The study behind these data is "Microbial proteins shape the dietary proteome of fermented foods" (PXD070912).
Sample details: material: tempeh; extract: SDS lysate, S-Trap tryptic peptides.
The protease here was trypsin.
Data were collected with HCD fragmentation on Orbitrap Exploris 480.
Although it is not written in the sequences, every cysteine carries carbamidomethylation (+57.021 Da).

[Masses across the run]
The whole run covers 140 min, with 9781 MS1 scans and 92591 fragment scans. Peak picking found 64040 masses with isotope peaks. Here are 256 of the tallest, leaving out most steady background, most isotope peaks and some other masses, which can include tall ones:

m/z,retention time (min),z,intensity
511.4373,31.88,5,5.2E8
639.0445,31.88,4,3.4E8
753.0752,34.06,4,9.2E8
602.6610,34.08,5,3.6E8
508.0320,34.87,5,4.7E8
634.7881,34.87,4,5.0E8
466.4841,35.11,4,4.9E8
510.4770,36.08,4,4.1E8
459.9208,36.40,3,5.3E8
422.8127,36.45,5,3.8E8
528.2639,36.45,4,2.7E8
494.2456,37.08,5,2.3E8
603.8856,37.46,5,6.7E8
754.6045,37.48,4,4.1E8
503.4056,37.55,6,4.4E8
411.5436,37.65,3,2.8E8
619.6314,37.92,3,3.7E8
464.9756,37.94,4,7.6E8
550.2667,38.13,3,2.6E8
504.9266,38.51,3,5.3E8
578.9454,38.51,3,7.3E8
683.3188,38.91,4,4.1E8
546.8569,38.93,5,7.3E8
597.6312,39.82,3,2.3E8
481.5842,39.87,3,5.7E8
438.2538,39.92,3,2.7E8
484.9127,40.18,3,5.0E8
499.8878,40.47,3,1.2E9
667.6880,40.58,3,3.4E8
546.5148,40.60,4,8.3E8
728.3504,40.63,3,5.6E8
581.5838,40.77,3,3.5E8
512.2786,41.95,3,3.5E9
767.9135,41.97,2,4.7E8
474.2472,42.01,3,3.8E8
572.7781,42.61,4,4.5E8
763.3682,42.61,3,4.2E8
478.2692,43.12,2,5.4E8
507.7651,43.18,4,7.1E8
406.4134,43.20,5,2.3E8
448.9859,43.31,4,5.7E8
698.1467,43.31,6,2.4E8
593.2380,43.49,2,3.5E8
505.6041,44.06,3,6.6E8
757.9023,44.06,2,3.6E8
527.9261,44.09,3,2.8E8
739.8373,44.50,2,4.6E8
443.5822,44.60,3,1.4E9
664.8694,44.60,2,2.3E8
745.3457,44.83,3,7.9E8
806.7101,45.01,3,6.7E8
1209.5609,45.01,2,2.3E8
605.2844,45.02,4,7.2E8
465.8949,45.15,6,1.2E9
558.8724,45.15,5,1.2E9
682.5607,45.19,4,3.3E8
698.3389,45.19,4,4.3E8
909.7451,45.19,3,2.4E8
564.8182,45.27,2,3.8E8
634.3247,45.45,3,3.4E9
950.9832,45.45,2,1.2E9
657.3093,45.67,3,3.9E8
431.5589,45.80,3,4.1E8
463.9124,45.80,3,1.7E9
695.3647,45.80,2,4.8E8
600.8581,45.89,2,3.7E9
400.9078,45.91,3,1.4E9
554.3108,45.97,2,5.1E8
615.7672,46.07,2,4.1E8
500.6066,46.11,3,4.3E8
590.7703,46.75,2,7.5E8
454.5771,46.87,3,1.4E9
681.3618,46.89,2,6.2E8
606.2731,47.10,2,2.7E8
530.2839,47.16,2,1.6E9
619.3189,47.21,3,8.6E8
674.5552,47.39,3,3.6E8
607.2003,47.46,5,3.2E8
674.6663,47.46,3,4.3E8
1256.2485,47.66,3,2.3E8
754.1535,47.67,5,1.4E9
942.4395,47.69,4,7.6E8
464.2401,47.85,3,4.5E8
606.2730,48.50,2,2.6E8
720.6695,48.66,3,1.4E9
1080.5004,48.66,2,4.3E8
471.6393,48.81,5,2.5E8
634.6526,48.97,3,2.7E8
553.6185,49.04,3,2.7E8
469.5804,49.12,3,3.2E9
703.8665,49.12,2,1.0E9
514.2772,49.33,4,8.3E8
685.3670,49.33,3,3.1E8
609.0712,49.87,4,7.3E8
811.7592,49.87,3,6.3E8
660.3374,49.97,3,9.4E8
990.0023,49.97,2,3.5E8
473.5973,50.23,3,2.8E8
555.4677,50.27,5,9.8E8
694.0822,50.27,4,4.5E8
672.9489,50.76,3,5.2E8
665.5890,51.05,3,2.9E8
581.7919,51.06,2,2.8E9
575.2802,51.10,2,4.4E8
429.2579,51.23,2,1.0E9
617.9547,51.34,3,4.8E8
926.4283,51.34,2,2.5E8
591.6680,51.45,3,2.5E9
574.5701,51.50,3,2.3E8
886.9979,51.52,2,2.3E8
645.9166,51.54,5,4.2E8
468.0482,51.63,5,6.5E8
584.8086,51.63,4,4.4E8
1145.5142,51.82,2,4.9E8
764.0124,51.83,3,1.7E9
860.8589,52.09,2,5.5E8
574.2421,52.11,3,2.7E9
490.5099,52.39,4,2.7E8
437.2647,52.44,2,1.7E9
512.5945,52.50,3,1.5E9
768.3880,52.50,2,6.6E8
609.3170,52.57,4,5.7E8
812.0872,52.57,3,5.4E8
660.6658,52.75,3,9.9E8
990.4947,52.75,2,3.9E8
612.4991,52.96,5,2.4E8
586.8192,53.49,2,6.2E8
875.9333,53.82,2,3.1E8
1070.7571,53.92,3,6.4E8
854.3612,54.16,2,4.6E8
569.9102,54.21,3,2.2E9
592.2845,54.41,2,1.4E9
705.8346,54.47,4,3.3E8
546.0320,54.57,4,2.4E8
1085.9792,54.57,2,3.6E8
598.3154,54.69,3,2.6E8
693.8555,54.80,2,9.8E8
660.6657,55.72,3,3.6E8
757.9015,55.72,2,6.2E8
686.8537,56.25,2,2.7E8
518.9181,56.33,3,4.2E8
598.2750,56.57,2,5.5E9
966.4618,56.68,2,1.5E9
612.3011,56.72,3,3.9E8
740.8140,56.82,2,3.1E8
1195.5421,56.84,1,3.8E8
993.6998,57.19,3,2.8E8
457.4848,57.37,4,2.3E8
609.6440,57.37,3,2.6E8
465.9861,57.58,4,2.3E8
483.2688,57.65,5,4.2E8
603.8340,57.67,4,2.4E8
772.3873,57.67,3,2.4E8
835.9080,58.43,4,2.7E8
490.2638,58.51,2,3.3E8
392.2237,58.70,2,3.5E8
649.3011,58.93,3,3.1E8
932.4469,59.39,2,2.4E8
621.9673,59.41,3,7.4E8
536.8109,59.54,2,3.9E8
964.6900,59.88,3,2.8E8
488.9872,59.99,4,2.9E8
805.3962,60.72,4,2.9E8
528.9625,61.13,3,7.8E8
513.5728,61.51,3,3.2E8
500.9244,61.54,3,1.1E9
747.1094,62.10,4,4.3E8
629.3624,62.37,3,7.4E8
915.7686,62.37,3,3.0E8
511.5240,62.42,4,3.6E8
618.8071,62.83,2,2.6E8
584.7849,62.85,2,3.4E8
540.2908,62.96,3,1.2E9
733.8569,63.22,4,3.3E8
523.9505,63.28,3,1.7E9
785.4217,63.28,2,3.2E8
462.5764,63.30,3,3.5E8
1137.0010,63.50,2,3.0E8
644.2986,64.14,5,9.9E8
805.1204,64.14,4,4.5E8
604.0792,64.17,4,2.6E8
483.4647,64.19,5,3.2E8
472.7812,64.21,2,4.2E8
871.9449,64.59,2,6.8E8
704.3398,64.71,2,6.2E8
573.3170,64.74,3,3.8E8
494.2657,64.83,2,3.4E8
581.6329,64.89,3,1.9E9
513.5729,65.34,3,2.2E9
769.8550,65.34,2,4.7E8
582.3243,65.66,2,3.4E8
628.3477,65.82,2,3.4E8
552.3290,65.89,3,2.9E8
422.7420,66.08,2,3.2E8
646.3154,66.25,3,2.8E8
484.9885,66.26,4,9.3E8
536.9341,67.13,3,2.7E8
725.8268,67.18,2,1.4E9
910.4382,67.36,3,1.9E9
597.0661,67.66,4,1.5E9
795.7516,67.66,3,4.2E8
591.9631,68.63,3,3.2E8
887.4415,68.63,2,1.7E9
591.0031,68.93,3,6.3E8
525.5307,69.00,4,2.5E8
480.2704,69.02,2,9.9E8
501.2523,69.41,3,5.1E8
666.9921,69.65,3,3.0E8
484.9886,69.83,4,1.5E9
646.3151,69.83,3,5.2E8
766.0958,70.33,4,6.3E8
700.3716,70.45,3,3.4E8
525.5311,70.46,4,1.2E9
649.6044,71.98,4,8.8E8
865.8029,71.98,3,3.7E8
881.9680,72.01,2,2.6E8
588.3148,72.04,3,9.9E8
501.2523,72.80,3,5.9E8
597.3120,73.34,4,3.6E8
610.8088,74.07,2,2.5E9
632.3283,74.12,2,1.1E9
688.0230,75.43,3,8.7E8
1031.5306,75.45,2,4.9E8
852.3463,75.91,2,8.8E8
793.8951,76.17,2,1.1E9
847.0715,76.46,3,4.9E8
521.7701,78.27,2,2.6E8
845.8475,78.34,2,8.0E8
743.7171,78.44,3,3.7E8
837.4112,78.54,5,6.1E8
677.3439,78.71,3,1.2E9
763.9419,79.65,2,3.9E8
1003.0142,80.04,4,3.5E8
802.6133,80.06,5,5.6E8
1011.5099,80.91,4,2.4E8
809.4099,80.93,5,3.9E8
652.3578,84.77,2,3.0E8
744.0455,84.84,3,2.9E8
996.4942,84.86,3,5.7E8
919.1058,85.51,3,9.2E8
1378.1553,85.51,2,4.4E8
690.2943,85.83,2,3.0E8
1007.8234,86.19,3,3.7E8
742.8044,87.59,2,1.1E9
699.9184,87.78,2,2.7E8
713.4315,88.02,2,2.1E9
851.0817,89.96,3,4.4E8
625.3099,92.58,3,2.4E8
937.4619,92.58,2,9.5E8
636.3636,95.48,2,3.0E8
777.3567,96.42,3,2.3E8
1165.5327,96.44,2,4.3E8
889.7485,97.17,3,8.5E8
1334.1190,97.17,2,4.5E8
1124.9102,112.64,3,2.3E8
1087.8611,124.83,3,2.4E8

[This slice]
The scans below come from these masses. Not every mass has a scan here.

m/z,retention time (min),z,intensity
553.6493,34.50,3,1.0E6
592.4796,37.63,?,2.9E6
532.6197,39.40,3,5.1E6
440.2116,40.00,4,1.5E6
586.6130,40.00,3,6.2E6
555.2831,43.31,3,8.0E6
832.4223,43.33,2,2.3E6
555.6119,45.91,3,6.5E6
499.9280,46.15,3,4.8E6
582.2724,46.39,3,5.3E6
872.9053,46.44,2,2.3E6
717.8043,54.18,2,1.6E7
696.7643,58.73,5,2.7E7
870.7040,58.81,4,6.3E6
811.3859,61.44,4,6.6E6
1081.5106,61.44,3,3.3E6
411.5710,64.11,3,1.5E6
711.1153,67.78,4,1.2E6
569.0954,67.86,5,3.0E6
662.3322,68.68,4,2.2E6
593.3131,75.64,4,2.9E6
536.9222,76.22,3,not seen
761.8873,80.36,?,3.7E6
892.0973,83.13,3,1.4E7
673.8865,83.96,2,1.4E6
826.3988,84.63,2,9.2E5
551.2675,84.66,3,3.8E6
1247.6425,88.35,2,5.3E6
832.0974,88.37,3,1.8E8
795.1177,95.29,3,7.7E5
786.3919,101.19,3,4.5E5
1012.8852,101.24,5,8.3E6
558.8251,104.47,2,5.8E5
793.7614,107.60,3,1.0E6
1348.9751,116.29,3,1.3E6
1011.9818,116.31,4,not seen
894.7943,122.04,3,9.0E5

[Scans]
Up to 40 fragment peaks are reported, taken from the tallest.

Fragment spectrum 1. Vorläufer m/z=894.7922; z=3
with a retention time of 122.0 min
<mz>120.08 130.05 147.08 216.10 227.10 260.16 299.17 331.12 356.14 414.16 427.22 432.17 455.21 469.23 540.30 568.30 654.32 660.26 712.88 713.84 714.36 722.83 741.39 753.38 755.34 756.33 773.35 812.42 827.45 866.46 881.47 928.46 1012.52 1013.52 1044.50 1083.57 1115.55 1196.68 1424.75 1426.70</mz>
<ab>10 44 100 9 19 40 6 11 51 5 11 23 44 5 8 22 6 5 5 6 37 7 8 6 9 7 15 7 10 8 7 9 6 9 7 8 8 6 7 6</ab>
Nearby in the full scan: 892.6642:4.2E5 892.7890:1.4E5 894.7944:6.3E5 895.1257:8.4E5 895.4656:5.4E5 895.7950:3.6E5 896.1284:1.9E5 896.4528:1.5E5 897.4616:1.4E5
Peak identities: y1 +Q 147.08, y2 +I 260.16, y6 714.36, y7 +L 827.45, y9 +NA 1012.52, b2 +TN 216.10, b3 +D 331.12, b4 +T 432.17, b6 +PM 660.26, b7 +I 773.35, b10 +GTL 1044.50, y1-NH3 130.05, y8-NH3 881.47, b4-H2O 414.16, b7-H2O 755.34, b7-NH3 756.33, internal-PE 227.10, internal-LNA 299.17, internal-PEE 356.14, internal-PEEV 455.21, internal-LPEE 469.23, internal-PEEVI 568.30
Rank 1: TNDTPMIGTLAGANSLLNALPEEVIQ (probable)

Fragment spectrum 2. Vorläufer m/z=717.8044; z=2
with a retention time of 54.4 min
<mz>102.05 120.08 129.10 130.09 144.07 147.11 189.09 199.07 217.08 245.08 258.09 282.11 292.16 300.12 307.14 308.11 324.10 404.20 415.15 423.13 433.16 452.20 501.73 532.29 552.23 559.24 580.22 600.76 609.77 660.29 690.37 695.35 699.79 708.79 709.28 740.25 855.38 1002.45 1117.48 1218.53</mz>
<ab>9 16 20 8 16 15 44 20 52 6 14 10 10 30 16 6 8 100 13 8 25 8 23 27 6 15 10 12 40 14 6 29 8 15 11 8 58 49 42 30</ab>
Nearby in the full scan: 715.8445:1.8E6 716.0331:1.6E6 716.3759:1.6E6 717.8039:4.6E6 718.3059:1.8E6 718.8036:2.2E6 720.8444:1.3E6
Peak identities: y1 +K 147.11, y2 +C 307.14, y3 +P 404.20, y4 +K 532.29, y5 +Y 695.35, y6 +C 855.38, y7 +F 1002.45, y7^2 501.73, y8 +D 1117.48, y8^2 559.24, y9 +T 1218.53, y9^2 609.77, y10^2 +T 660.29, b2 +DT 217.08, b4 +TD 433.16, b5 +F 580.22, b6 +C 740.25, y1-H2O 129.10, y1-NH3 130.09, y9-H2O^2 600.76, b2-H2O 199.07, b3-H2O 300.12, b4-H2O 415.15, a2 189.09, a5 552.23, prec-H2O^2 708.79, internal-PC 258.09, internal-YK 292.16, internal-FC 308.11, internal-CY 324.10, internal-DFC 423.13, internal-CYK 452.20, F immonium 120.08
Rank 1: DTTDFCYKPCK (confident)

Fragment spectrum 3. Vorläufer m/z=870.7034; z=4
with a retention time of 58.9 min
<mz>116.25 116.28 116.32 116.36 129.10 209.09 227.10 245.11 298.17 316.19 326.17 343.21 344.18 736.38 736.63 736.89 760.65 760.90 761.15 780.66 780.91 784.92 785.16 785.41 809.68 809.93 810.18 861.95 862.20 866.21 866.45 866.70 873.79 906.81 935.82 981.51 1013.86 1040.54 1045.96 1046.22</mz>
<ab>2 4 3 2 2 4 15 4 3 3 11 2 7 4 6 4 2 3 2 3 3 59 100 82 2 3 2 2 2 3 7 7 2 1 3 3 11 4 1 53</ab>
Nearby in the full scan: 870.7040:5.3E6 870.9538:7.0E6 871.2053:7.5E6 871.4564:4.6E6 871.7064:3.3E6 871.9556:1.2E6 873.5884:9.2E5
Peak identities: y3 +APR 343.21, y9 1040.54, y23^3 873.79, y24^3 +V 906.81, y25^3 +S 935.82, y26^3 +H 981.51, y27^3 +P 1013.86, y28^3 +P 1046.22, y29^4 +V 809.68, b2 +[Acetyl]-TT 245.11, b3 +V 344.18, b2-H2O 227.10, b3-H2O 326.17, a3 316.19, prec-H2O^4 866.21, prec-NH3^4 866.45, internal-TVP 298.17, y29^4 isotope 809.93, y29^4 2nd isotope 810.18, prec-NH3^4 isotope 866.70
Rank 1: [Acetyl]-TTVPPHSVQVHTTTHRYEAGVVPPARFEAPR (probable)

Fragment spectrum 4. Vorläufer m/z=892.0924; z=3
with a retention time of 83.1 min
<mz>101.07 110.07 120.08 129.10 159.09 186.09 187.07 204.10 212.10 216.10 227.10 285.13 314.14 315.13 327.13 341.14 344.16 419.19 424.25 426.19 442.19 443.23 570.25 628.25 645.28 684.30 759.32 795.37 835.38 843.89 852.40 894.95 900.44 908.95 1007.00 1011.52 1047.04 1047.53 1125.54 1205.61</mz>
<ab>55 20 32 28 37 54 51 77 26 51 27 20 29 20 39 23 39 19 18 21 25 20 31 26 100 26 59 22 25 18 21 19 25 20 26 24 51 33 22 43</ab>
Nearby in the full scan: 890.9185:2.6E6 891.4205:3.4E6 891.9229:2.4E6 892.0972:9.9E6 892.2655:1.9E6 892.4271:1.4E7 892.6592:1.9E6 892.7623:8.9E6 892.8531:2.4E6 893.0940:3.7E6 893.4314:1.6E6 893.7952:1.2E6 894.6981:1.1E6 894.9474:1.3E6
Peak identities: y2 +QG 204.10, y4 +SQ 419.19, y6 +PE 645.28, y7 +N 759.32, y11 1125.54, b2 +QS 216.10, b3 +Q 344.16, b4 +V 443.23, b15^2 852.40, b16^2 +L 908.95, y2-H2O 186.09, y2-NH3 187.07, y3-NH3 315.13, y6-NH3 628.25, b3-NH3 327.13, b4-NH3 426.19, b14-NH3^2 795.37, b15-NH3^2 843.89, b18-NH3^2 1007.00, a1 101.07, internal-NP 212.10, internal-PE 227.10, internal-NPE 341.14, internal-PLVN 424.25, internal-PESQ 442.19, internal-PESQQ 570.25, W immonium 159.09
Rank 1: QSQVSELKYEGNWGPLVNPESQQG (probable)

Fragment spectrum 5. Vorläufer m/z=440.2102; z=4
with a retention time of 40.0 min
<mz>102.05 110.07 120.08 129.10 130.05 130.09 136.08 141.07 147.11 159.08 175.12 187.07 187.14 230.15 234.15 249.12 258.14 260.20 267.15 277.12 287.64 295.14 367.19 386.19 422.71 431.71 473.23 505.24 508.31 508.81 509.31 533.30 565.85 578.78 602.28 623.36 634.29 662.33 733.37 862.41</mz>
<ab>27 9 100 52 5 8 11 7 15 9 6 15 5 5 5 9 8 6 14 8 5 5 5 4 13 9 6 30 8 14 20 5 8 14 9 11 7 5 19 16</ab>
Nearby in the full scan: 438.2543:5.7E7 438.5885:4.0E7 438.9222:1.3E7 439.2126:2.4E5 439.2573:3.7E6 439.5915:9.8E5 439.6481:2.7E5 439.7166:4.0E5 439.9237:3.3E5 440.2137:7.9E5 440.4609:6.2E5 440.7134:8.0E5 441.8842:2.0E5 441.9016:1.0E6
Peak identities: y1 +K 147.11, y4 +KEE 533.30, y4^2 267.15, y5 +E 662.33, y6 +A 733.37, y6^2 367.19, y7 +E 862.41, y7^2 431.71, y8^2 +F 505.24, y9^2 +F 578.78, y9^3 386.19, b2 +TK 230.15, b5 +GEG 473.23, b6 +E 602.28, y1-H2O 129.10, y1-NH3 130.09, y2-H2O 258.14, y7-H2O^2 422.71, y10-H2O^2 634.29, internal-GE-CO 159.08, internal-GE 187.07, internal-EF-CO 249.12, internal-EF 277.12, internal-FF 295.14, E immonium 102.05, F immonium 120.08
Rank 1: TKGEGEFFEAEKEEK (confident)

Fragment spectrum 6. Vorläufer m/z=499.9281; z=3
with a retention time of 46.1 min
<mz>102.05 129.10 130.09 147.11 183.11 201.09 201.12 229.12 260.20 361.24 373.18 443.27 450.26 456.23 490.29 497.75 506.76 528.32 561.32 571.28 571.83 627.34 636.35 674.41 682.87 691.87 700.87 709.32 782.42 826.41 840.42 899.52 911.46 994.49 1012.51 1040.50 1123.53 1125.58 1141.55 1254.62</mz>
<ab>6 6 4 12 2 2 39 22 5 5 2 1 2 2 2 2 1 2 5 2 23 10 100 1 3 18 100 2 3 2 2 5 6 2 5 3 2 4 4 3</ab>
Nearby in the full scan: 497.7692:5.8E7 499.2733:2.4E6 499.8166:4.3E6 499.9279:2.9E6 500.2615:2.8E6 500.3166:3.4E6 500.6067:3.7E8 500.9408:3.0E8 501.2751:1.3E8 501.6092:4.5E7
Peak identities: y1 +K 147.11, y9 994.49, y10 +F 1141.55, y10^2 571.28, b2 +SL 201.12, b10^2 497.75, y1-H2O 129.10, y1-NH3 130.09, y8-NH3 840.42, y10-H2O 1123.53, b2-H2O 183.11, E immonium 102.05
Rank 1: SLGVFHPNAALEDK (likely)

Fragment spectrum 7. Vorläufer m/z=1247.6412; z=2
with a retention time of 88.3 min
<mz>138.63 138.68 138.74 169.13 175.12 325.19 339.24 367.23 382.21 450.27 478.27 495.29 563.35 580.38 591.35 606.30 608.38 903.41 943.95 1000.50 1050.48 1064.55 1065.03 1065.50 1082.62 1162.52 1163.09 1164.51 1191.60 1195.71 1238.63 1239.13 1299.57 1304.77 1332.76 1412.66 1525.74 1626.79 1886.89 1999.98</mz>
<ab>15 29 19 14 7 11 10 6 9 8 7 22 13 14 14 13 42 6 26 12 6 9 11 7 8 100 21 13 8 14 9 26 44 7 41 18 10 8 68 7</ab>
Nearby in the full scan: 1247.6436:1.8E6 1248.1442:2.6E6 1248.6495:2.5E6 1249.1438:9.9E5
Peak identities: y1 +R 175.12, y5 606.30, y10 1162.52, y11 +H 1299.57, y12 +L 1412.66, y13 +L 1525.74, y14 +T 1626.79, y16 +PY 1886.89, y16^2 943.95, y17 +L 1999.98, y17^2 1000.50, b4 367.23, b5 +Q 495.29, b6 +L 608.38, b10 1082.62, b11 +L 1195.71, b12 +H 1332.76, b5-NH3 478.27, b6-NH3 591.35, a4 339.24, a6 580.38, a12 1304.77, prec-H2O^2 1238.63, prec-NH3^2 1239.13, internal-PVQ 325.19, internal-GPVQ 382.21
Rank 1: LGPVQLPYTLLHPNSEEGLTCR (probable)

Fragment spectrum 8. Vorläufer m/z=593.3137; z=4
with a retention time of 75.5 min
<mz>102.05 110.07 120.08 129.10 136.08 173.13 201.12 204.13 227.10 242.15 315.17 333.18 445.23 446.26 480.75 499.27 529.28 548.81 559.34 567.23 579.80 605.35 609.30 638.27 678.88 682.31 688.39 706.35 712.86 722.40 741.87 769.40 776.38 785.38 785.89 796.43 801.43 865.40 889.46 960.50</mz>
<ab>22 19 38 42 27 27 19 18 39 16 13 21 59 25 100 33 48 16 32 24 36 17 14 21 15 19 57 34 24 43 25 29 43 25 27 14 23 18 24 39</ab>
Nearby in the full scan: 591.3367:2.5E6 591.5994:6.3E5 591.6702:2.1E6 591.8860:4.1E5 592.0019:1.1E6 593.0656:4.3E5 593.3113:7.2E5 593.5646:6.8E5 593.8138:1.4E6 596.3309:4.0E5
Peak identities: y2 +GK 204.13, y3 +E 333.18, y4 +L 446.26, y5 +L 559.34, y6 +E 688.39, b15^2 706.35, b16^2 +A 741.87, b17^2 +S 785.38, y3-H2O 315.17, b17-H2O^2 776.38, a2 129.10, internal-GLA 242.15, E immonium 102.05, H immonium 110.07, b17^2 isotope 785.89
Rank 1: VGLADKMSHISTGGGASLELLEGK (probable)

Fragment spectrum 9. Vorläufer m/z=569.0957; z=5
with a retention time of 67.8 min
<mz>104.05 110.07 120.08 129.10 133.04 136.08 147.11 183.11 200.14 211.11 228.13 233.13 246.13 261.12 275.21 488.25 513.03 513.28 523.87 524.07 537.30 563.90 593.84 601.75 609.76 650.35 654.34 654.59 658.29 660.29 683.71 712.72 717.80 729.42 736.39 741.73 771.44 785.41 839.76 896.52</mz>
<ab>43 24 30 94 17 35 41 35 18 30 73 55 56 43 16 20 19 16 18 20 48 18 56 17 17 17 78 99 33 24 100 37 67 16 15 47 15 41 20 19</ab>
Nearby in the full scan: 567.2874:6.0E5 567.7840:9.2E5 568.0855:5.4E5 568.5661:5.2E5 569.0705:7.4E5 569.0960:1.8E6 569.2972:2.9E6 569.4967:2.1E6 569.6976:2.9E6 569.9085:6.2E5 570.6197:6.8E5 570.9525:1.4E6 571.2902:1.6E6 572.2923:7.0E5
Peak identities: y1 +K 147.11, y2 +K 275.21, y6 729.42, y9^2 +SEK 537.30, y10^2 +L 593.84, y13^2 +ELI 771.44, y15^2 +HI 896.52, y17^3 +PC 683.71, y18^3 +S 712.72, y19^3 +S 741.73, y20^3 +M 785.41, y21^3 +Y 839.76, b2 +IN 228.13, b4 +PY 488.25, y1-H2O 129.10, b2-NH3 211.11, a2 200.14, internal-PY-CO 233.13, internal-PY 261.12, M immonium 104.05, H immonium 110.07, C(cam) immonium 133.04, Y immonium 136.08
Rank 1: INPYMSSPCHIELILSEKEEPVKK (confident)

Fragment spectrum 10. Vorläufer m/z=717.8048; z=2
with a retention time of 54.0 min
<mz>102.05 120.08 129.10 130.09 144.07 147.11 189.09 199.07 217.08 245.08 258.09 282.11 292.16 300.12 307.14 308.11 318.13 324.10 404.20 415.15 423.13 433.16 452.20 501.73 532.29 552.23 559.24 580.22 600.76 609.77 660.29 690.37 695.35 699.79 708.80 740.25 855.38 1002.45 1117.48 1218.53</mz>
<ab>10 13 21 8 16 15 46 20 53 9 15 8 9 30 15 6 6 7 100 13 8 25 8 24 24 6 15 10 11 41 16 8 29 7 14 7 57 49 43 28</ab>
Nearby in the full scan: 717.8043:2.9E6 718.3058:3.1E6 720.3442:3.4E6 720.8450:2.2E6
The same precursor as scan 2 and at about the same time. Shared peaks include that scan's y6, y7, y7^2, y8, y8^2, y9, y9^2 and y10^2.
Peak identities: y1 +K 147.11, y2 +C 307.14, y3 +P 404.20, y4 +K 532.29, y5 +Y 695.35, y6 +C 855.38, y7 +F 1002.45, y7^2 501.73, y8 +D 1117.48, y8^2 559.24, y9 +T 1218.53, y9^2 609.77, y10^2 +T 660.29, b2 +DT 217.08, b3 +T 318.13, b4 +D 433.16, b5 +F 580.22, b6 +C 740.25, y1-H2O 129.10, y1-NH3 130.09, y9-H2O^2 600.76, b2-H2O 199.07, b3-H2O 300.12, b4-H2O 415.15, a2 189.09, a5 552.23, prec-H2O^2 708.80, internal-PC 258.09, internal-YK 292.16, internal-FC 308.11, internal-CY 324.10, internal-DFC 423.13, internal-CYK 452.20, F immonium 120.08
Rank 1: DTTDFCYKPCK (confident)

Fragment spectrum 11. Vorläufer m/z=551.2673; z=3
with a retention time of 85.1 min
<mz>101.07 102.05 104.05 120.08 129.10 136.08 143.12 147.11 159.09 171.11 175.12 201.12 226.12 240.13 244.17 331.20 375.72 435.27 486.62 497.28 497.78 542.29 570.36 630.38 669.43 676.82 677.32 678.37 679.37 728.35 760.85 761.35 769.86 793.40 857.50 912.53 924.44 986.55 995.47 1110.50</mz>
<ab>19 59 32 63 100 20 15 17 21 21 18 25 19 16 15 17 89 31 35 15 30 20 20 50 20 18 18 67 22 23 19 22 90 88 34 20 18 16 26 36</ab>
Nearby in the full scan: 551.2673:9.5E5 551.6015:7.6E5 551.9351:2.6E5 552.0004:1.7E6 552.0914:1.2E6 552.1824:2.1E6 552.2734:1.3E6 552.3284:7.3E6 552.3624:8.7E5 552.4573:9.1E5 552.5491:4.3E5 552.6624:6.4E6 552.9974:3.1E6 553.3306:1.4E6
Peak identities: y3 +FRL 435.27, y5 +GW 678.37, y6 +D 793.40, y7 +M 924.44, y8 +A 995.47, y9 +D 1110.50, y11^2 +NK 676.82, y13^2 +GE 769.86, b2 +IG 171.11, b5 +ENK 542.29, b7 +DA 728.35, b13^2 760.85, y13-NH3^2 761.35, a2 143.12, E immonium 102.05, M immonium 104.05, F immonium 120.08, W immonium 159.09, y11^2 isotope 677.32
Rank 1: IGENKDAMDGWFRL (confident)

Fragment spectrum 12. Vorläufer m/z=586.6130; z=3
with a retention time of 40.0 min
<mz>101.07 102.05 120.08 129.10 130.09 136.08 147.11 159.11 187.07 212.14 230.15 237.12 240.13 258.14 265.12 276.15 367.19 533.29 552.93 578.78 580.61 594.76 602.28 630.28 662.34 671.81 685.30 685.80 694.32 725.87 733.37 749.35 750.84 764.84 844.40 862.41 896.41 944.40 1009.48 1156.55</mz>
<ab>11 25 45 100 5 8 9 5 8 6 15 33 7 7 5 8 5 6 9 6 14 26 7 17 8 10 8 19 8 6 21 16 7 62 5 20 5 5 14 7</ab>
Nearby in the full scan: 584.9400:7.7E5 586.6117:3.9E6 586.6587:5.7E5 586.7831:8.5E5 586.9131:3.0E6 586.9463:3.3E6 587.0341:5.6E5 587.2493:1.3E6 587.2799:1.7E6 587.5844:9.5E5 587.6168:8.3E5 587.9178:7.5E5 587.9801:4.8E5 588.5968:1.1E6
Same neutral mass as scan 5, in a different charge state and at about the same time. Recurring here: scan 5's b6, y1, y4, y5, y6, y6^2, y7 and y9^2.
Peak identities: y1 +K 147.11, y2 +E 276.15, y4 +KE 533.29, y5 +E 662.34, y6 +A 733.37, y6^2 367.19, y7 +E 862.41, y8 +F 1009.48, y9 +F 1156.55, y9^2 578.78, y11^2 +GE 671.81, y13^2 +GE 764.84, y14^3 +K 552.93, b2 +TK 230.15, b5^2 +GEG 237.12, b6 +E 602.28, b7 +F 749.35, b8 +F 896.41, y1-H2O 129.10, y1-NH3 130.09, y2-H2O 258.14, y7-H2O 844.40, b2-H2O 212.14, prec-H2O^3 580.61, internal-GE 187.07, E immonium 102.05, F immonium 120.08
Rank 1: TKGEGEFFEAEKEEK (confident)

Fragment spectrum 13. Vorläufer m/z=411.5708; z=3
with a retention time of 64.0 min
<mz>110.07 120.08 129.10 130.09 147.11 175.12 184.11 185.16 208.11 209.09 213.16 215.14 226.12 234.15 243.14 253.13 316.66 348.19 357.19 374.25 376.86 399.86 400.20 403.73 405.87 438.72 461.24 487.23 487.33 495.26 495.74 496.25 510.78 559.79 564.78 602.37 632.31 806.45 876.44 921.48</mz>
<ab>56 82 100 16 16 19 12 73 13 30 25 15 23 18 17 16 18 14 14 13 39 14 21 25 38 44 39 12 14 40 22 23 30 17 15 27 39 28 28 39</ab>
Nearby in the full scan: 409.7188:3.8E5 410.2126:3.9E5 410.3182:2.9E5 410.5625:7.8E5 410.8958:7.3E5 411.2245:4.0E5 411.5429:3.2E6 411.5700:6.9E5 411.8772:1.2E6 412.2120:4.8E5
Peak identities: y1 +R 175.12, y3 +AK 374.25, y4 +I 487.33, y5 +D 602.37, y7 +GF 806.45, y7^2 403.73, y8 +D 921.48, y8^2 461.24, y9^2 +V 510.78, b2 +VL 213.16, a2 185.16, F immonium 120.08
Rank 1: VLVDGFDIAKR (confident)
Probably co-isolated: NKNPFHFNSK, charge 3, m/z 411.54; its peaks: y1 147.11, y2 234.15, b2 243.14, y3 348.19, b3 357.19, y4 495.26, y5 632.31

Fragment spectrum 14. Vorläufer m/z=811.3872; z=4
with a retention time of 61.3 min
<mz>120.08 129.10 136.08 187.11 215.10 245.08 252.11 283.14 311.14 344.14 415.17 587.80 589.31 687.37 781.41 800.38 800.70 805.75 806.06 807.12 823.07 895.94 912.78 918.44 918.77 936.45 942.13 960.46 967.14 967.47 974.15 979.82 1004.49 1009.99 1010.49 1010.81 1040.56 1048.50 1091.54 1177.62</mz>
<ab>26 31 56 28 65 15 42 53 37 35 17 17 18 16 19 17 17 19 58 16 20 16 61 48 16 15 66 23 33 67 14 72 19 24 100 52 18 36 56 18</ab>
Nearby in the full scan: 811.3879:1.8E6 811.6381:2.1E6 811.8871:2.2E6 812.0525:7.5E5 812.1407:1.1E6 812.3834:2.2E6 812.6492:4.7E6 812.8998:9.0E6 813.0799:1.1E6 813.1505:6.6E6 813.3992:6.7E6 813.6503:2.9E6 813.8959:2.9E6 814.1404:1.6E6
Peak identities: y10 1040.56, y11 +H 1177.62, y11^2 589.31, y13^2 +PV 687.37, y25^3 912.78, y26^3 +Y 967.14, y28^3 +DE 1048.50, b2 +VD 215.10, b3 +E 344.14, y1-H2O 129.10, y18-H2O^2 967.47, a2 187.11, prec-NH3^4 807.12, Y immonium 136.08
Rank 1: VDEYGNVERQTDEYGNPVHATSVTYVATK (probable)

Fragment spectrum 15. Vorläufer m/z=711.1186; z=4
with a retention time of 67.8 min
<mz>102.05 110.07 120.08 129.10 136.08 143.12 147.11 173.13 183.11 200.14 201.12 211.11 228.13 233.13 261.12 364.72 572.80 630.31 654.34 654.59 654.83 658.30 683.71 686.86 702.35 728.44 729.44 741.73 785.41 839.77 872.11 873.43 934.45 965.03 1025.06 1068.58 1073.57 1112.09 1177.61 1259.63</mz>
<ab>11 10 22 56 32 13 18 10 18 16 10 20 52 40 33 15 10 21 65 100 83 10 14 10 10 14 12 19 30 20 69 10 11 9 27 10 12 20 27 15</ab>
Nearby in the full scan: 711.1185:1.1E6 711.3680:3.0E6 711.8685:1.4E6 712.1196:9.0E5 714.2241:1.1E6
Same neutral mass as scan 9, at another charge and at about the same time. Shared peaks include scan 9's b2, y1, y17^3, y19^3, y20^3 and y21^3.
Peak identities: y1 +K 147.11, y17^2 1025.06, y17^3 683.71, y18^2 +S 1068.58, y19^2 +S 1112.09, y19^3 741.73, y20^2 +M 1177.61, y20^3 785.41, y21^3 +Y 839.77, y22^3 +P 872.11, y22^4 654.34, b2 +IN 228.13, y1-H2O 129.10, b2-NH3 211.11, a2 200.14, E immonium 102.05, H immonium 110.07, Y immonium 136.08, y22^4 isotope 654.59, y22^4 2nd isotope 654.83
Rank 1: INPYMSSPCHIELILSEKEEPVKK (probable)

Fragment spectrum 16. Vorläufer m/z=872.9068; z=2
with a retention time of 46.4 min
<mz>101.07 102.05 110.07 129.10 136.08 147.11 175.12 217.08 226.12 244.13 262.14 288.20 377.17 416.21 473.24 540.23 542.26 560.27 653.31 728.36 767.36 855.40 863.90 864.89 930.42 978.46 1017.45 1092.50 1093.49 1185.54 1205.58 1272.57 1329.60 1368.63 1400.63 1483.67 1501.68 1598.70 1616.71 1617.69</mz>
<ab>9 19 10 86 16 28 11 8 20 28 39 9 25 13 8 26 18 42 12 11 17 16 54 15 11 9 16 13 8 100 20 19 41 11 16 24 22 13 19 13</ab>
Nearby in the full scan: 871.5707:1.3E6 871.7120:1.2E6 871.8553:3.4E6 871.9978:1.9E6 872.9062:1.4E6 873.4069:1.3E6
Peak identities: y1 +K 147.11, y2 +D 262.14, y3 +D 377.17, y4 +Y 540.23, y5 +L 653.31, y6 +N 767.36, y7 +Y 930.42, y8 +S 1017.45, y10 +PA 1185.54, y11 +S 1272.57, y12 +G 1329.60, y13 +A 1400.63, y14 +T 1501.68, y15 +D 1616.71, b2 +KD 244.13, b4 +TA 416.21, b5 +G 473.24, b6 +S 560.27, b8 +PA 728.36, b11 +SYN 1092.50, b12 +L 1205.58, b14 +YD 1483.67, b15 +D 1598.70, y1-H2O 129.10, b2-H2O 226.12, b6-H2O 542.26, prec-H2O^2 863.90, internal-DT 217.08, Y immonium 136.08
Rank 1: KDTAGSPASYNLYDDK (confident)

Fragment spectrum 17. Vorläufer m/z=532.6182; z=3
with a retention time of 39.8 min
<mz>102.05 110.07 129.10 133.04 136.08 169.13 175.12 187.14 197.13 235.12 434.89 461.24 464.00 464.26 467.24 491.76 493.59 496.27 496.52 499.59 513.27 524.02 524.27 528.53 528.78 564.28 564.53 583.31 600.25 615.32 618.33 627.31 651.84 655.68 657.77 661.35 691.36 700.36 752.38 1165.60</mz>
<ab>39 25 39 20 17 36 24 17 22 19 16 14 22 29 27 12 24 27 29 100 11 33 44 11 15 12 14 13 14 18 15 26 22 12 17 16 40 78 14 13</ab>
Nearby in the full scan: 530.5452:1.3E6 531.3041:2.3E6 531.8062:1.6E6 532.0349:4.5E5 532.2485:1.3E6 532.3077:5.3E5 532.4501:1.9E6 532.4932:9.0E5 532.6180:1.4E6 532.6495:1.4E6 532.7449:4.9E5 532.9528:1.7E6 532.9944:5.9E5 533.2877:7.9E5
Peak identities: y1 +R 175.12, y5 615.32, y6 +H 752.38, y10 1165.60, y10^2 583.31, y11^2 +H 651.84, y11^3 434.89, y12^2 +P 700.36, y12^3 467.24, y13^3 +P 499.59, b2 +VP 197.13, y4-H2O 496.27, y12-H2O^2 691.36, a2 169.13, H immonium 110.07
Rank 1: VPPHSVQVHTTTHR (probable)

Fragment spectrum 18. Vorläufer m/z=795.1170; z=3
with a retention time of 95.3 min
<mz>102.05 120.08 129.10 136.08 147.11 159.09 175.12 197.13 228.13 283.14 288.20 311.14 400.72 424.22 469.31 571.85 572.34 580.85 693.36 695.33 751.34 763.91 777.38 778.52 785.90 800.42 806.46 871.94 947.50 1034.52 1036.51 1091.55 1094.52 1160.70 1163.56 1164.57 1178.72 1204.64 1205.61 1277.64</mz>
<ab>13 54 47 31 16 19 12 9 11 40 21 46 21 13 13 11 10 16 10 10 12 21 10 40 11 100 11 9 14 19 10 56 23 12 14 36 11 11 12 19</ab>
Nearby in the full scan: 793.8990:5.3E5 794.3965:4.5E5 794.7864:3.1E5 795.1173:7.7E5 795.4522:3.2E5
Peak identities: y1 +R 175.12, y2 +L 288.20, y7 800.42, y7^2 400.72, y8 +F 947.50, y9 +S 1034.52, y10 +G 1091.55, y11 +I 1204.64, b4 469.31, b7 +PVL 778.52, b11 1178.72, b11-H2O 1160.70, b11-H2O^2 580.85, internal-PV 197.13, internal-LN 228.13, F immonium 120.08
Rank 1: KLNLPVLPTTTIGSFPQTADLR via the M+1 peak (probable)

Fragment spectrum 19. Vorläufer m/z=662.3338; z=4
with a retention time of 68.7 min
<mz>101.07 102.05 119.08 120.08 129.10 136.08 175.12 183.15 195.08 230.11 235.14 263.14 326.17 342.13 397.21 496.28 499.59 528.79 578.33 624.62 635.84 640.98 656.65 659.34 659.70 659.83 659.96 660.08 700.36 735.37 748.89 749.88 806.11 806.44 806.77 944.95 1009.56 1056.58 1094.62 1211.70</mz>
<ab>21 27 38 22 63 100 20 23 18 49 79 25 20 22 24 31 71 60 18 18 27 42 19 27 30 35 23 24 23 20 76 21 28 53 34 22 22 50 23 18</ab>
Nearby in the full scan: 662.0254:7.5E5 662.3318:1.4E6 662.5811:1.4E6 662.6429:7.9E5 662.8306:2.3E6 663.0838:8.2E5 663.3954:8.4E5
Peak identities: y1 +R 175.12, y9 1056.58, y9^2 528.79, y10^2 +V 578.33, y11^2 +D 635.84, y12^2 +E 700.36, y13^2 +P 748.89, y13^3 499.59, y16^2 +YDN 944.95, b2 +VY 263.14, b6 659.34, a2 235.14, internal-PLD 326.17, internal-PED 342.13, internal-PLDA 397.21, internal-PLDAV 496.28, E immonium 102.05, Y immonium 136.08
Rank 1: VYPLDAVYDNPEDVPEDVKANKR (probable)

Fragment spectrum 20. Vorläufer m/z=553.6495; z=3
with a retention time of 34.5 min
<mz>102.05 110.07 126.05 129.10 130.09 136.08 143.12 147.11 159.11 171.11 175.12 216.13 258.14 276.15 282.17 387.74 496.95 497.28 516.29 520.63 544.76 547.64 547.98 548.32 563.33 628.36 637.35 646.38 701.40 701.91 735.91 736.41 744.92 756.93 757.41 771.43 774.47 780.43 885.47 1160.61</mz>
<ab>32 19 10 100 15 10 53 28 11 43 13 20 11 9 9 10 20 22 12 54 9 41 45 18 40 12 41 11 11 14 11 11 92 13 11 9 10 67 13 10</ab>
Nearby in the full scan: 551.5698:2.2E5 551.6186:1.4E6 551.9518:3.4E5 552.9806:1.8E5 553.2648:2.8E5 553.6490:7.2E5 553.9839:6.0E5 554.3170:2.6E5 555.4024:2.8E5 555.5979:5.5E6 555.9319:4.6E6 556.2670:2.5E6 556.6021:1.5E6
Peak identities: y1 +K 147.11, y2 +E 276.15, y10^2 516.29, y11 +E 1160.61, y12^2 +I 637.35, y13^2 +K 701.40, b2 +KQ[Deamidated] 258.14, b5 +KIE 628.36, b14^2 756.93, y1-H2O 129.10, y1-NH3 130.09, y14-NH3^2 757.41, prec-H2O^3 547.64, prec-NH3^3 547.98, E immonium 102.05
Rank 1: KQ[Deamidated]KIEATVGLQVSEK (likely); or GISEAKVDKIIEAASK (unlikely)
Different peptides fit this precursor.

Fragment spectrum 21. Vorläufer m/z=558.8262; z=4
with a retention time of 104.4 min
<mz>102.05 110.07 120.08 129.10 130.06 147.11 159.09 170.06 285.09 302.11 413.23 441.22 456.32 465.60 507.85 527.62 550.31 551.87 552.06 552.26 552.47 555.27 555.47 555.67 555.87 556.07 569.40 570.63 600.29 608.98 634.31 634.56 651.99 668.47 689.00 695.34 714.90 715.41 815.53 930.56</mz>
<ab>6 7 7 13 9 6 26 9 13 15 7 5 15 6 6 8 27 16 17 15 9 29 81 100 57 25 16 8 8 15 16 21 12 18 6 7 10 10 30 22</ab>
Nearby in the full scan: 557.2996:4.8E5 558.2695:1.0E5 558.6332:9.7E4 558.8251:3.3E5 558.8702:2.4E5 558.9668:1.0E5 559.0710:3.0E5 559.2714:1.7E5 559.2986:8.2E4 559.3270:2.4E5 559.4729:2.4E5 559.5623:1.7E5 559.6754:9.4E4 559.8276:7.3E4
Peak identities: y1 +K 147.11, b4 456.32, b6 +VL 668.47, b7 +F 815.53, y1-H2O 129.10, E immonium 102.05, F immonium 120.08
Rank 1: KTILVLFINDRLVECSALK (possible)

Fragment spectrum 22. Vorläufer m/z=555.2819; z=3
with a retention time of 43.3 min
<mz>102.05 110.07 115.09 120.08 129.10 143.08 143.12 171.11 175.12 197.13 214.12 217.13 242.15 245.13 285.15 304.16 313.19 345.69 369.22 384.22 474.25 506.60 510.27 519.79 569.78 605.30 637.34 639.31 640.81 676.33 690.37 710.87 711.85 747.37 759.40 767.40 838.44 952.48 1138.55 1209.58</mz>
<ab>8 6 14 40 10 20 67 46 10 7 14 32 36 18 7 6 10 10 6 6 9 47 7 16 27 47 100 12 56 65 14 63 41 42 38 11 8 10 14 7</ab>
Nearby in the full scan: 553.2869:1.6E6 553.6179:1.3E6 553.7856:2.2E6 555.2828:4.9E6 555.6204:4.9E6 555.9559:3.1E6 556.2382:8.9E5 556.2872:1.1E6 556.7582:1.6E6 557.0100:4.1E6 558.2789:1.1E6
Peak identities: y1 +R 175.12, y4 +YTA 510.27, y5 +E 639.31, y6 +K 767.40, y7 +A 838.44, y8 +N 952.48, y10 +GE 1138.55, y10^2 569.78, y11 +A 1209.58, y11^2 605.30, y12^2 +A 640.81, y13^2 +A 676.33, y14^2 +A 711.85, y15^2 +A 747.37, b2 +GL 171.11, b3 +A 242.15, b4 +A 313.19, b5 +A 384.22, a2 143.12, internal-AA-CO 115.09, internal-AA 143.08, internal-AAA 214.12, internal-AAAA 285.15, E immonium 102.05
Rank 1: GLAAAAAGENAKEYTAR (confident)

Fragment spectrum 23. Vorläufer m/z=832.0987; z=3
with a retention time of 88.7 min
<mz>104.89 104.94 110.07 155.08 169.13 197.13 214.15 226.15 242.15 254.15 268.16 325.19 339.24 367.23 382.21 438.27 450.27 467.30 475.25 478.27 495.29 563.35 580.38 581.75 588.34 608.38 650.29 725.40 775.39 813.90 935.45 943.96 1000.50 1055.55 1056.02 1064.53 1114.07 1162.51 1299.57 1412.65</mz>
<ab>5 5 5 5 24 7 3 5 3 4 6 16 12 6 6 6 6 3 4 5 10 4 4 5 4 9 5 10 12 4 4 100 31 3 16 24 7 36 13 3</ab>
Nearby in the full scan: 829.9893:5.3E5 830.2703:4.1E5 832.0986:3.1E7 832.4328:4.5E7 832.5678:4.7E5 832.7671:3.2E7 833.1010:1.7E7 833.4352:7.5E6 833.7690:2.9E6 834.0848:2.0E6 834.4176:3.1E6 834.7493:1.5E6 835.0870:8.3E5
Same neutral mass as scan 7, at another charge and at about the same time. The peaks in common include scan 7's b4, b5, b6, y10, y11, y12, y16^2 and y17^2.
Peak identities: y10 1162.51, y11 +H 1299.57, y11^2 650.29, y12 +L 1412.65, y14^2 +TL 813.90, y16^2 +PY 943.96, y17^2 +L 1000.50, y18^2 +Q 1064.53, y19^2 +V 1114.07, y20^3 +P 775.39, b3 +LGP 268.16, b4 +V 367.23, b5 +Q 495.29, b6 +L 608.38, y16-NH3^2 935.45, y18-NH3^2 1056.02, b5-NH3 478.27, a4 339.24, a5 467.30, a6 580.38, internal-GP 155.08, internal-PV-CO 169.13, internal-PV 197.13, internal-QL-CO 214.15, internal-QL 242.15, internal-GPV 254.15, internal-PVQ 325.19, internal-GPVQ 382.21, internal-PVQL 438.27, internal-LPYT 475.25, internal-PYTLL 588.34, internal-PYTLLH 725.40, H immonium 110.07
Rank 1: LGPVQLPYTLLHPNSEEGLTCR (probable)

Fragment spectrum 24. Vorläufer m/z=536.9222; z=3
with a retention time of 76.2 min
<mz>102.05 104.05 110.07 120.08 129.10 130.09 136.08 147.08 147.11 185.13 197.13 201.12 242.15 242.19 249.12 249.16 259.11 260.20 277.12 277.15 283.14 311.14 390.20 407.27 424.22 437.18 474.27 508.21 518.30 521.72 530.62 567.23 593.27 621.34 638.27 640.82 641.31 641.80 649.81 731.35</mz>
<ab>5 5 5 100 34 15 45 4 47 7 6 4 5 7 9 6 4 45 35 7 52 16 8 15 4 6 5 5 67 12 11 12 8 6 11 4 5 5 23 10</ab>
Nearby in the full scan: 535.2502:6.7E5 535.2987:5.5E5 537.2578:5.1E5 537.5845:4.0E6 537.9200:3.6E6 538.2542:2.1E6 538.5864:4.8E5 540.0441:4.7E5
Peak identities: y1 +K 147.11, y2 +L 260.20, y3 +F 407.27, y10^2 593.27, y11^2 +L 649.81, y12^2 +Y 731.35, b2 +FY 311.14, b3 +L 424.22, y1-H2O 129.10, y1-NH3 130.09, y2-H2O 242.19, y4-H2O 518.30, y11-H2O^2 640.82, y11-NH3^2 641.31, a2 283.14, internal-LA 185.13, internal-LAG 242.15, internal-EF-CO 249.12, internal-YL-CO 249.16, internal-EF-H2O 259.11, internal-EF 277.12, internal-YL 277.15, internal-EFL 390.20, E immonium 102.05, F immonium 120.08, Y immonium 136.08
Rank 1: FYLAGNQEQEFLK + a sodium ion in place of a proton (+21.982 Da) (site open) (probable)

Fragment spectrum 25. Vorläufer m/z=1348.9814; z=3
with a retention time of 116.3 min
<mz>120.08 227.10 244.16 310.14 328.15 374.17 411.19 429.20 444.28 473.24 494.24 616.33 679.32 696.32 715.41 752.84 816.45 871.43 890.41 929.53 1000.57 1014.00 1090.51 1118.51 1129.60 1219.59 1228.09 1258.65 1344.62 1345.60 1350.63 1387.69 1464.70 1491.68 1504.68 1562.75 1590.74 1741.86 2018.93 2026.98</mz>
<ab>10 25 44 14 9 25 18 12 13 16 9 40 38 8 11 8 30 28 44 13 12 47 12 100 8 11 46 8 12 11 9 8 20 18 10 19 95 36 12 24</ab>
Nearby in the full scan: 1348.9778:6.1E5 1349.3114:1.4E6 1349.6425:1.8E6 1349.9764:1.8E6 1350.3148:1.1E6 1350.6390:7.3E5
Peak identities: y2 +PK 244.16, y4 +SL 444.28, y6 +GD 616.33, y8 +TV 816.45, y9 +L 929.53, y10 +A 1000.57, y11 +E 1129.60, y12 +E 1258.65, y13 +E 1387.69, y16 +PQE 1741.86, y16^2 871.43, y19 +PST 2026.98, y19^2 1014.00, y23^2 1228.09, b5 679.32, b7 +PN 890.41, b8^2 +P 494.24, b9 +M 1118.51, b12 +PEF 1491.68, b13 +V 1590.74, b17 2018.93, y23-NH3^2 1219.59, a9 1090.51, a13 1562.75, internal-PE 227.10, internal-PET-H2O 310.14, internal-PET 328.15, internal-PEF 374.17, internal-PETT 429.20, internal-PEFV 473.24, F immonium 120.08
Rank 1: [Acetyl]-ADRFFPNPMPEFVPETTPSTPQEEEEALTVGDSLPK (probable)

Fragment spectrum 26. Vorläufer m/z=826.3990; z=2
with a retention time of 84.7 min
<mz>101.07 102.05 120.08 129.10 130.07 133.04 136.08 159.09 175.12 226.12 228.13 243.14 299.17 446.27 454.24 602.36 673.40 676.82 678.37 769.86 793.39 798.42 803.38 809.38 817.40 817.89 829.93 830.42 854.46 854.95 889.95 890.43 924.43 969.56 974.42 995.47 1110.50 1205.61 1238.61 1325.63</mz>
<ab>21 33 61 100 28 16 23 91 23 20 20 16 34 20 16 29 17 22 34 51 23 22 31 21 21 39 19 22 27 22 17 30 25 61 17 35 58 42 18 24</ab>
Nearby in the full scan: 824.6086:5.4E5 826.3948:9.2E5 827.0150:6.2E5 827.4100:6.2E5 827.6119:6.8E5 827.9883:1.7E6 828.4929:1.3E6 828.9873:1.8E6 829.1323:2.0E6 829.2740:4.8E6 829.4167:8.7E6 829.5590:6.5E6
Same neutral mass as scan 11, in a different charge state and at about the same time. The peaks in common include scan 11's y5, y6, y7, y8, y9, y11^2 and y13^2.
Peak identities: y5 678.37, y6 +D 793.39, y7 +M 924.43, y8 +A 995.47, y9 +D 1110.50, y10 +K 1238.61, y11^2 +N 676.82, y13^2 +GE 769.86, b9 974.42, prec-H2O^2 817.40, prec-NH3^2 817.89, E immonium 102.05, F immonium 120.08, W immonium 159.09
Rank 1: IGENKDAMDGWFRL (confident)

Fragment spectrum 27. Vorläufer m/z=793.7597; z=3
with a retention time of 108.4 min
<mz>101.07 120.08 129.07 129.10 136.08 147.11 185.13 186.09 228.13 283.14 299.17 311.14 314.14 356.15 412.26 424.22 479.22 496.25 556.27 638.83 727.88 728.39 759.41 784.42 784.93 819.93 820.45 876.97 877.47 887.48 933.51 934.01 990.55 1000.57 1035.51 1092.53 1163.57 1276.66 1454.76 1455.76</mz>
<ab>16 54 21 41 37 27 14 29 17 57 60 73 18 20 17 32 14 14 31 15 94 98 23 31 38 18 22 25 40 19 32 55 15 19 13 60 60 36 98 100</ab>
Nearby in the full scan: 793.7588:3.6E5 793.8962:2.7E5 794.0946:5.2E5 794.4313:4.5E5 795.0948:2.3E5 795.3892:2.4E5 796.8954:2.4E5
Peak identities: y1 +K 147.11, y6 759.41, y7 +Q 887.48, y8 +I 1000.57, y12 1454.76, y12^2 727.88, y13^2 +L 784.42, y14^2 +A 819.93, y15^2 +N 876.97, y16^2 +L 933.51, b2 +AG 129.07, b4 +AN 314.14, y1-H2O 129.10, b6-H2O 496.25, a2 101.07, internal-LNA 299.17, internal-PEE 356.15, internal-LLNA 412.26, F immonium 120.08, y12^2 isotope 728.39, y13^2 isotope 784.93, y15^2 isotope 877.47, y16^2 isotope 934.01, y12 isotope 1455.76
Rank 1: AGANSLLNALPEEVIQHTFNLK (confident)

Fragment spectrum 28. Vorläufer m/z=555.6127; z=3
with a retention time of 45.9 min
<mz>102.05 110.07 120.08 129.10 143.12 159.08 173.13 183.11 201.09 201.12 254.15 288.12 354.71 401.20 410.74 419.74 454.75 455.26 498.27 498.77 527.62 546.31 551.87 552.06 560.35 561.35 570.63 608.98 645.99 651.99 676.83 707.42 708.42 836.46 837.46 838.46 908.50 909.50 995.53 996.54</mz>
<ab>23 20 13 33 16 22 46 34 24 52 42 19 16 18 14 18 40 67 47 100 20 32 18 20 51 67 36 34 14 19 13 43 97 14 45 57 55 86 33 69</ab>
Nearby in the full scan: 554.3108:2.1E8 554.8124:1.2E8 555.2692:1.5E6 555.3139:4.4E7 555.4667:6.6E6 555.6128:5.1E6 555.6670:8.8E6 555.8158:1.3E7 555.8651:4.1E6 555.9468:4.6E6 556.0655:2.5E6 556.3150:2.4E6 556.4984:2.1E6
Peak identities: y13^2 676.83, b6 455.26, y1-NH3 159.08, a2 143.12, E immonium 102.05
Rank 1: GLAAAAAGENAKEYTAR[Deamidated] (unlikely); or GLAAAAAGEN[Deamidated]AKEYTAR (unlikely)
The fragments leave the site open.

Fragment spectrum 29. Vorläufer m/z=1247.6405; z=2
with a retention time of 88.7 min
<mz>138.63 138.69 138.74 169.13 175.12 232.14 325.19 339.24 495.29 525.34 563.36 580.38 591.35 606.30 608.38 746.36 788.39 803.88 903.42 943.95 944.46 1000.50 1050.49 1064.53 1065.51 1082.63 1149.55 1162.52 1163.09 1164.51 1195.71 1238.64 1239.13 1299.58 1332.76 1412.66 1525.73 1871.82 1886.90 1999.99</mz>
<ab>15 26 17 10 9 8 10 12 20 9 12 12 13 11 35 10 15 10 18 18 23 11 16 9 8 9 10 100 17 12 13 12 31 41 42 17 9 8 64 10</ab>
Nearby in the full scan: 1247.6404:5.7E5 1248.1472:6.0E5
The same precursor as scan 7 and at about the same time. Shared peaks include that scan's y10, y11, y12, y13, y16, y16^2, y17 and y17^2.
Peak identities: y1 +R 175.12, y5 606.30, y10 1162.52, y11 +H 1299.58, y12 +L 1412.66, y13 +L 1525.73, y16 +PYT 1886.90, y16^2 943.95, y17 +L 1999.99, y17^2 1000.50, y18^2 +Q 1064.53, b5 495.29, b6 +L 608.38, b10 1082.63, b11 +L 1195.71, b12 +H 1332.76, b6-NH3 591.35, a6 580.38, prec-H2O^2 1238.64, prec-NH3^2 1239.13, internal-PVQ 325.19, y16^2 isotope 944.46
Rank 1: LGPVQLPYTLLHPNSEEGLTCR (probable)

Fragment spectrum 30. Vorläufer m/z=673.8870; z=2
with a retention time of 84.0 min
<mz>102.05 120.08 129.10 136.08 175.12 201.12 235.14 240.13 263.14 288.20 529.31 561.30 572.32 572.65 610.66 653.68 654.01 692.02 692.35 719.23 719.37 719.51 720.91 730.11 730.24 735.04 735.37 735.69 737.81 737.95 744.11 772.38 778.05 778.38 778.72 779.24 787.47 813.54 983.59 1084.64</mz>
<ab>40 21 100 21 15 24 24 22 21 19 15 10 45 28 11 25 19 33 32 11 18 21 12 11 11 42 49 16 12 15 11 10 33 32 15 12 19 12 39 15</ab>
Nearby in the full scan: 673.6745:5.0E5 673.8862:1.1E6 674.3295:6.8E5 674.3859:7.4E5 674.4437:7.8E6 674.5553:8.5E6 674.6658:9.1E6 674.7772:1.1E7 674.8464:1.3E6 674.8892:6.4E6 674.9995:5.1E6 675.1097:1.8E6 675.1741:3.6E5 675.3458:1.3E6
Peak identities: y1 +R 175.12, y2 +I 288.20, y5 +SAD 561.30, y7 +LL 787.47, y9 +PV 983.59, y10 +T 1084.64, b2 +YV 263.14, a2 235.14, Y immonium 136.08
Rank 1: YVTPVLLSADIR (confident)

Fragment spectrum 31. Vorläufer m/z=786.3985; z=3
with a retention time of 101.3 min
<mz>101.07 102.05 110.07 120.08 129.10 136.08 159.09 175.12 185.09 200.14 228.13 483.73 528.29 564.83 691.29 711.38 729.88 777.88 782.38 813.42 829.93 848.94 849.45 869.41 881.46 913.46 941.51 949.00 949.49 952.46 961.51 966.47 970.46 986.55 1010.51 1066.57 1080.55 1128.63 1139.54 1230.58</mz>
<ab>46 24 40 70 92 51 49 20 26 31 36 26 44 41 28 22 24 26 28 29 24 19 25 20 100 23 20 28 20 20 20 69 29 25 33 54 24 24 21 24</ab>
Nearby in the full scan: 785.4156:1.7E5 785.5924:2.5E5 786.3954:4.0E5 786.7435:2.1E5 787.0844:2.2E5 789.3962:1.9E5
Peak identities: no assignments
Rank 1: none found

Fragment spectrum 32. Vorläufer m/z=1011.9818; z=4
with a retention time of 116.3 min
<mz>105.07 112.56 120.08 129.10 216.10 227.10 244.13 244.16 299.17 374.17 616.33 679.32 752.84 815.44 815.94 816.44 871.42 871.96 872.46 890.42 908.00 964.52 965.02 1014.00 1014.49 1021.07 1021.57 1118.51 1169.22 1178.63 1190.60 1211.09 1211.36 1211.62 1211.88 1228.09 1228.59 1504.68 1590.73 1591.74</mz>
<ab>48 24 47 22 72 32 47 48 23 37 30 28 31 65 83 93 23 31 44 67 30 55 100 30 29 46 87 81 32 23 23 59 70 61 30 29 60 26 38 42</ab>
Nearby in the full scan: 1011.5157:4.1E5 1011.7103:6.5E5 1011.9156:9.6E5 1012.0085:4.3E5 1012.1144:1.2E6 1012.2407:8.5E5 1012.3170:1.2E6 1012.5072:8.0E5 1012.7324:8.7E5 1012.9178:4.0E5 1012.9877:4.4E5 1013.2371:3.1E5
Same neutral mass as scan 25, at another charge and at about the same time. The peaks in common include scan 25's b9, b13, y2, y6, y8, y16^2, y19^2 and y23^2.
Peak identities: y2 +PK 244.16, y6 616.33, y8 +TV 816.44, y16^2 871.42, y19^2 +PST 1014.00, y23^2 1228.09, b5 679.32, b7 +PN 890.42, b9 +PM 1118.51, b13 1590.73, y1-H2O 129.10, internal-PEF 374.17, F immonium 120.08, y23^2 isotope 1228.59, b13 isotope 1591.74
Rank 1: [Acetyl]-ADRFFPNPMPEFVPETTPSTPQEEEEALTVGDSLPK (probable)

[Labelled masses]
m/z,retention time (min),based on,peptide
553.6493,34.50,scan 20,KQ[Deamidated]KIEATVGLQVSEK (uncertain)
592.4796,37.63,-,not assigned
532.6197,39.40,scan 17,VPPHSVQVHTTTHR
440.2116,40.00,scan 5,TKGEGEFFEAEKEEK
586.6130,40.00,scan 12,TKGEGEFFEAEKEEK
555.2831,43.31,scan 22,GLAAAAAGENAKEYTAR
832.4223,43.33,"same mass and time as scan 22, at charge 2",GLAAAAAGENAKEYTAR
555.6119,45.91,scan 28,GLAAAAAGENAKEYTAR[Deamidated] (only a guess)
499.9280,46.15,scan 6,SLGVFHPNAALEDK (uncertain)
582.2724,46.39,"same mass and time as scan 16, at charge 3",KDTAGSPASYNLYDDK
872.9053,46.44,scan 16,KDTAGSPASYNLYDDK
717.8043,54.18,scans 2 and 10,DTTDFCYKPCK
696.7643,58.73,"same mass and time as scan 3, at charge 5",[Acetyl]-TTVPPHSVQVHTTTHRYEAGVVPPARFEAPR
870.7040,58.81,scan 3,[Acetyl]-TTVPPHSVQVHTTTHRYEAGVVPPARFEAPR
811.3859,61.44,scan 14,VDEYGNVERQTDEYGNPVHATSVTYVATK
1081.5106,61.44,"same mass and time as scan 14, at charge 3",VDEYGNVERQTDEYGNPVHATSVTYVATK
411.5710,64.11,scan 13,VLVDGFDIAKR
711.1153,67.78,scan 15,INPYMSSPCHIELILSEKEEPVKK
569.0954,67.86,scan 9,INPYMSSPCHIELILSEKEEPVKK
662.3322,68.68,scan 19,VYPLDAVYDNPEDVPEDVKANKR
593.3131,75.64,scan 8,VGLADKMSHISTGGGASLELLEGK
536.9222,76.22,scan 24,FYLAGNQEQEFLK with a sodium ion in place of a proton (+21.982 Da) (unlocalised)
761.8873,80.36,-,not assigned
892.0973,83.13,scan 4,QSQVSELKYEGNWGPLVNPESQQG
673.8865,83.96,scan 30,YVTPVLLSADIR
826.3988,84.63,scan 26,IGENKDAMDGWFRL
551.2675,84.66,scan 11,IGENKDAMDGWFRL
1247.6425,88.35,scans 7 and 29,LGPVQLPYTLLHPNSEEGLTCR
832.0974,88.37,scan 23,LGPVQLPYTLLHPNSEEGLTCR
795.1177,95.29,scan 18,KLNLPVLPTTTIGSFPQTADLR via the M+1 peak
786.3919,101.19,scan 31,not assigned
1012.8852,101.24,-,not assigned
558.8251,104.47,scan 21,KTILVLFINDRLVECSALK (uncertain)
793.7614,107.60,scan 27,AGANSLLNALPEEVIQHTFNLK
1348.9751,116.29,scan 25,[Acetyl]-ADRFFPNPMPEFVPETTPSTPQEEEEALTVGDSLPK
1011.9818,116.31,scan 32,[Acetyl]-ADRFFPNPMPEFVPETTPSTPQEEEEALTVGDSLPK
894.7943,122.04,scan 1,TNDTPMIGTLAGANSLLNALPEEVIQ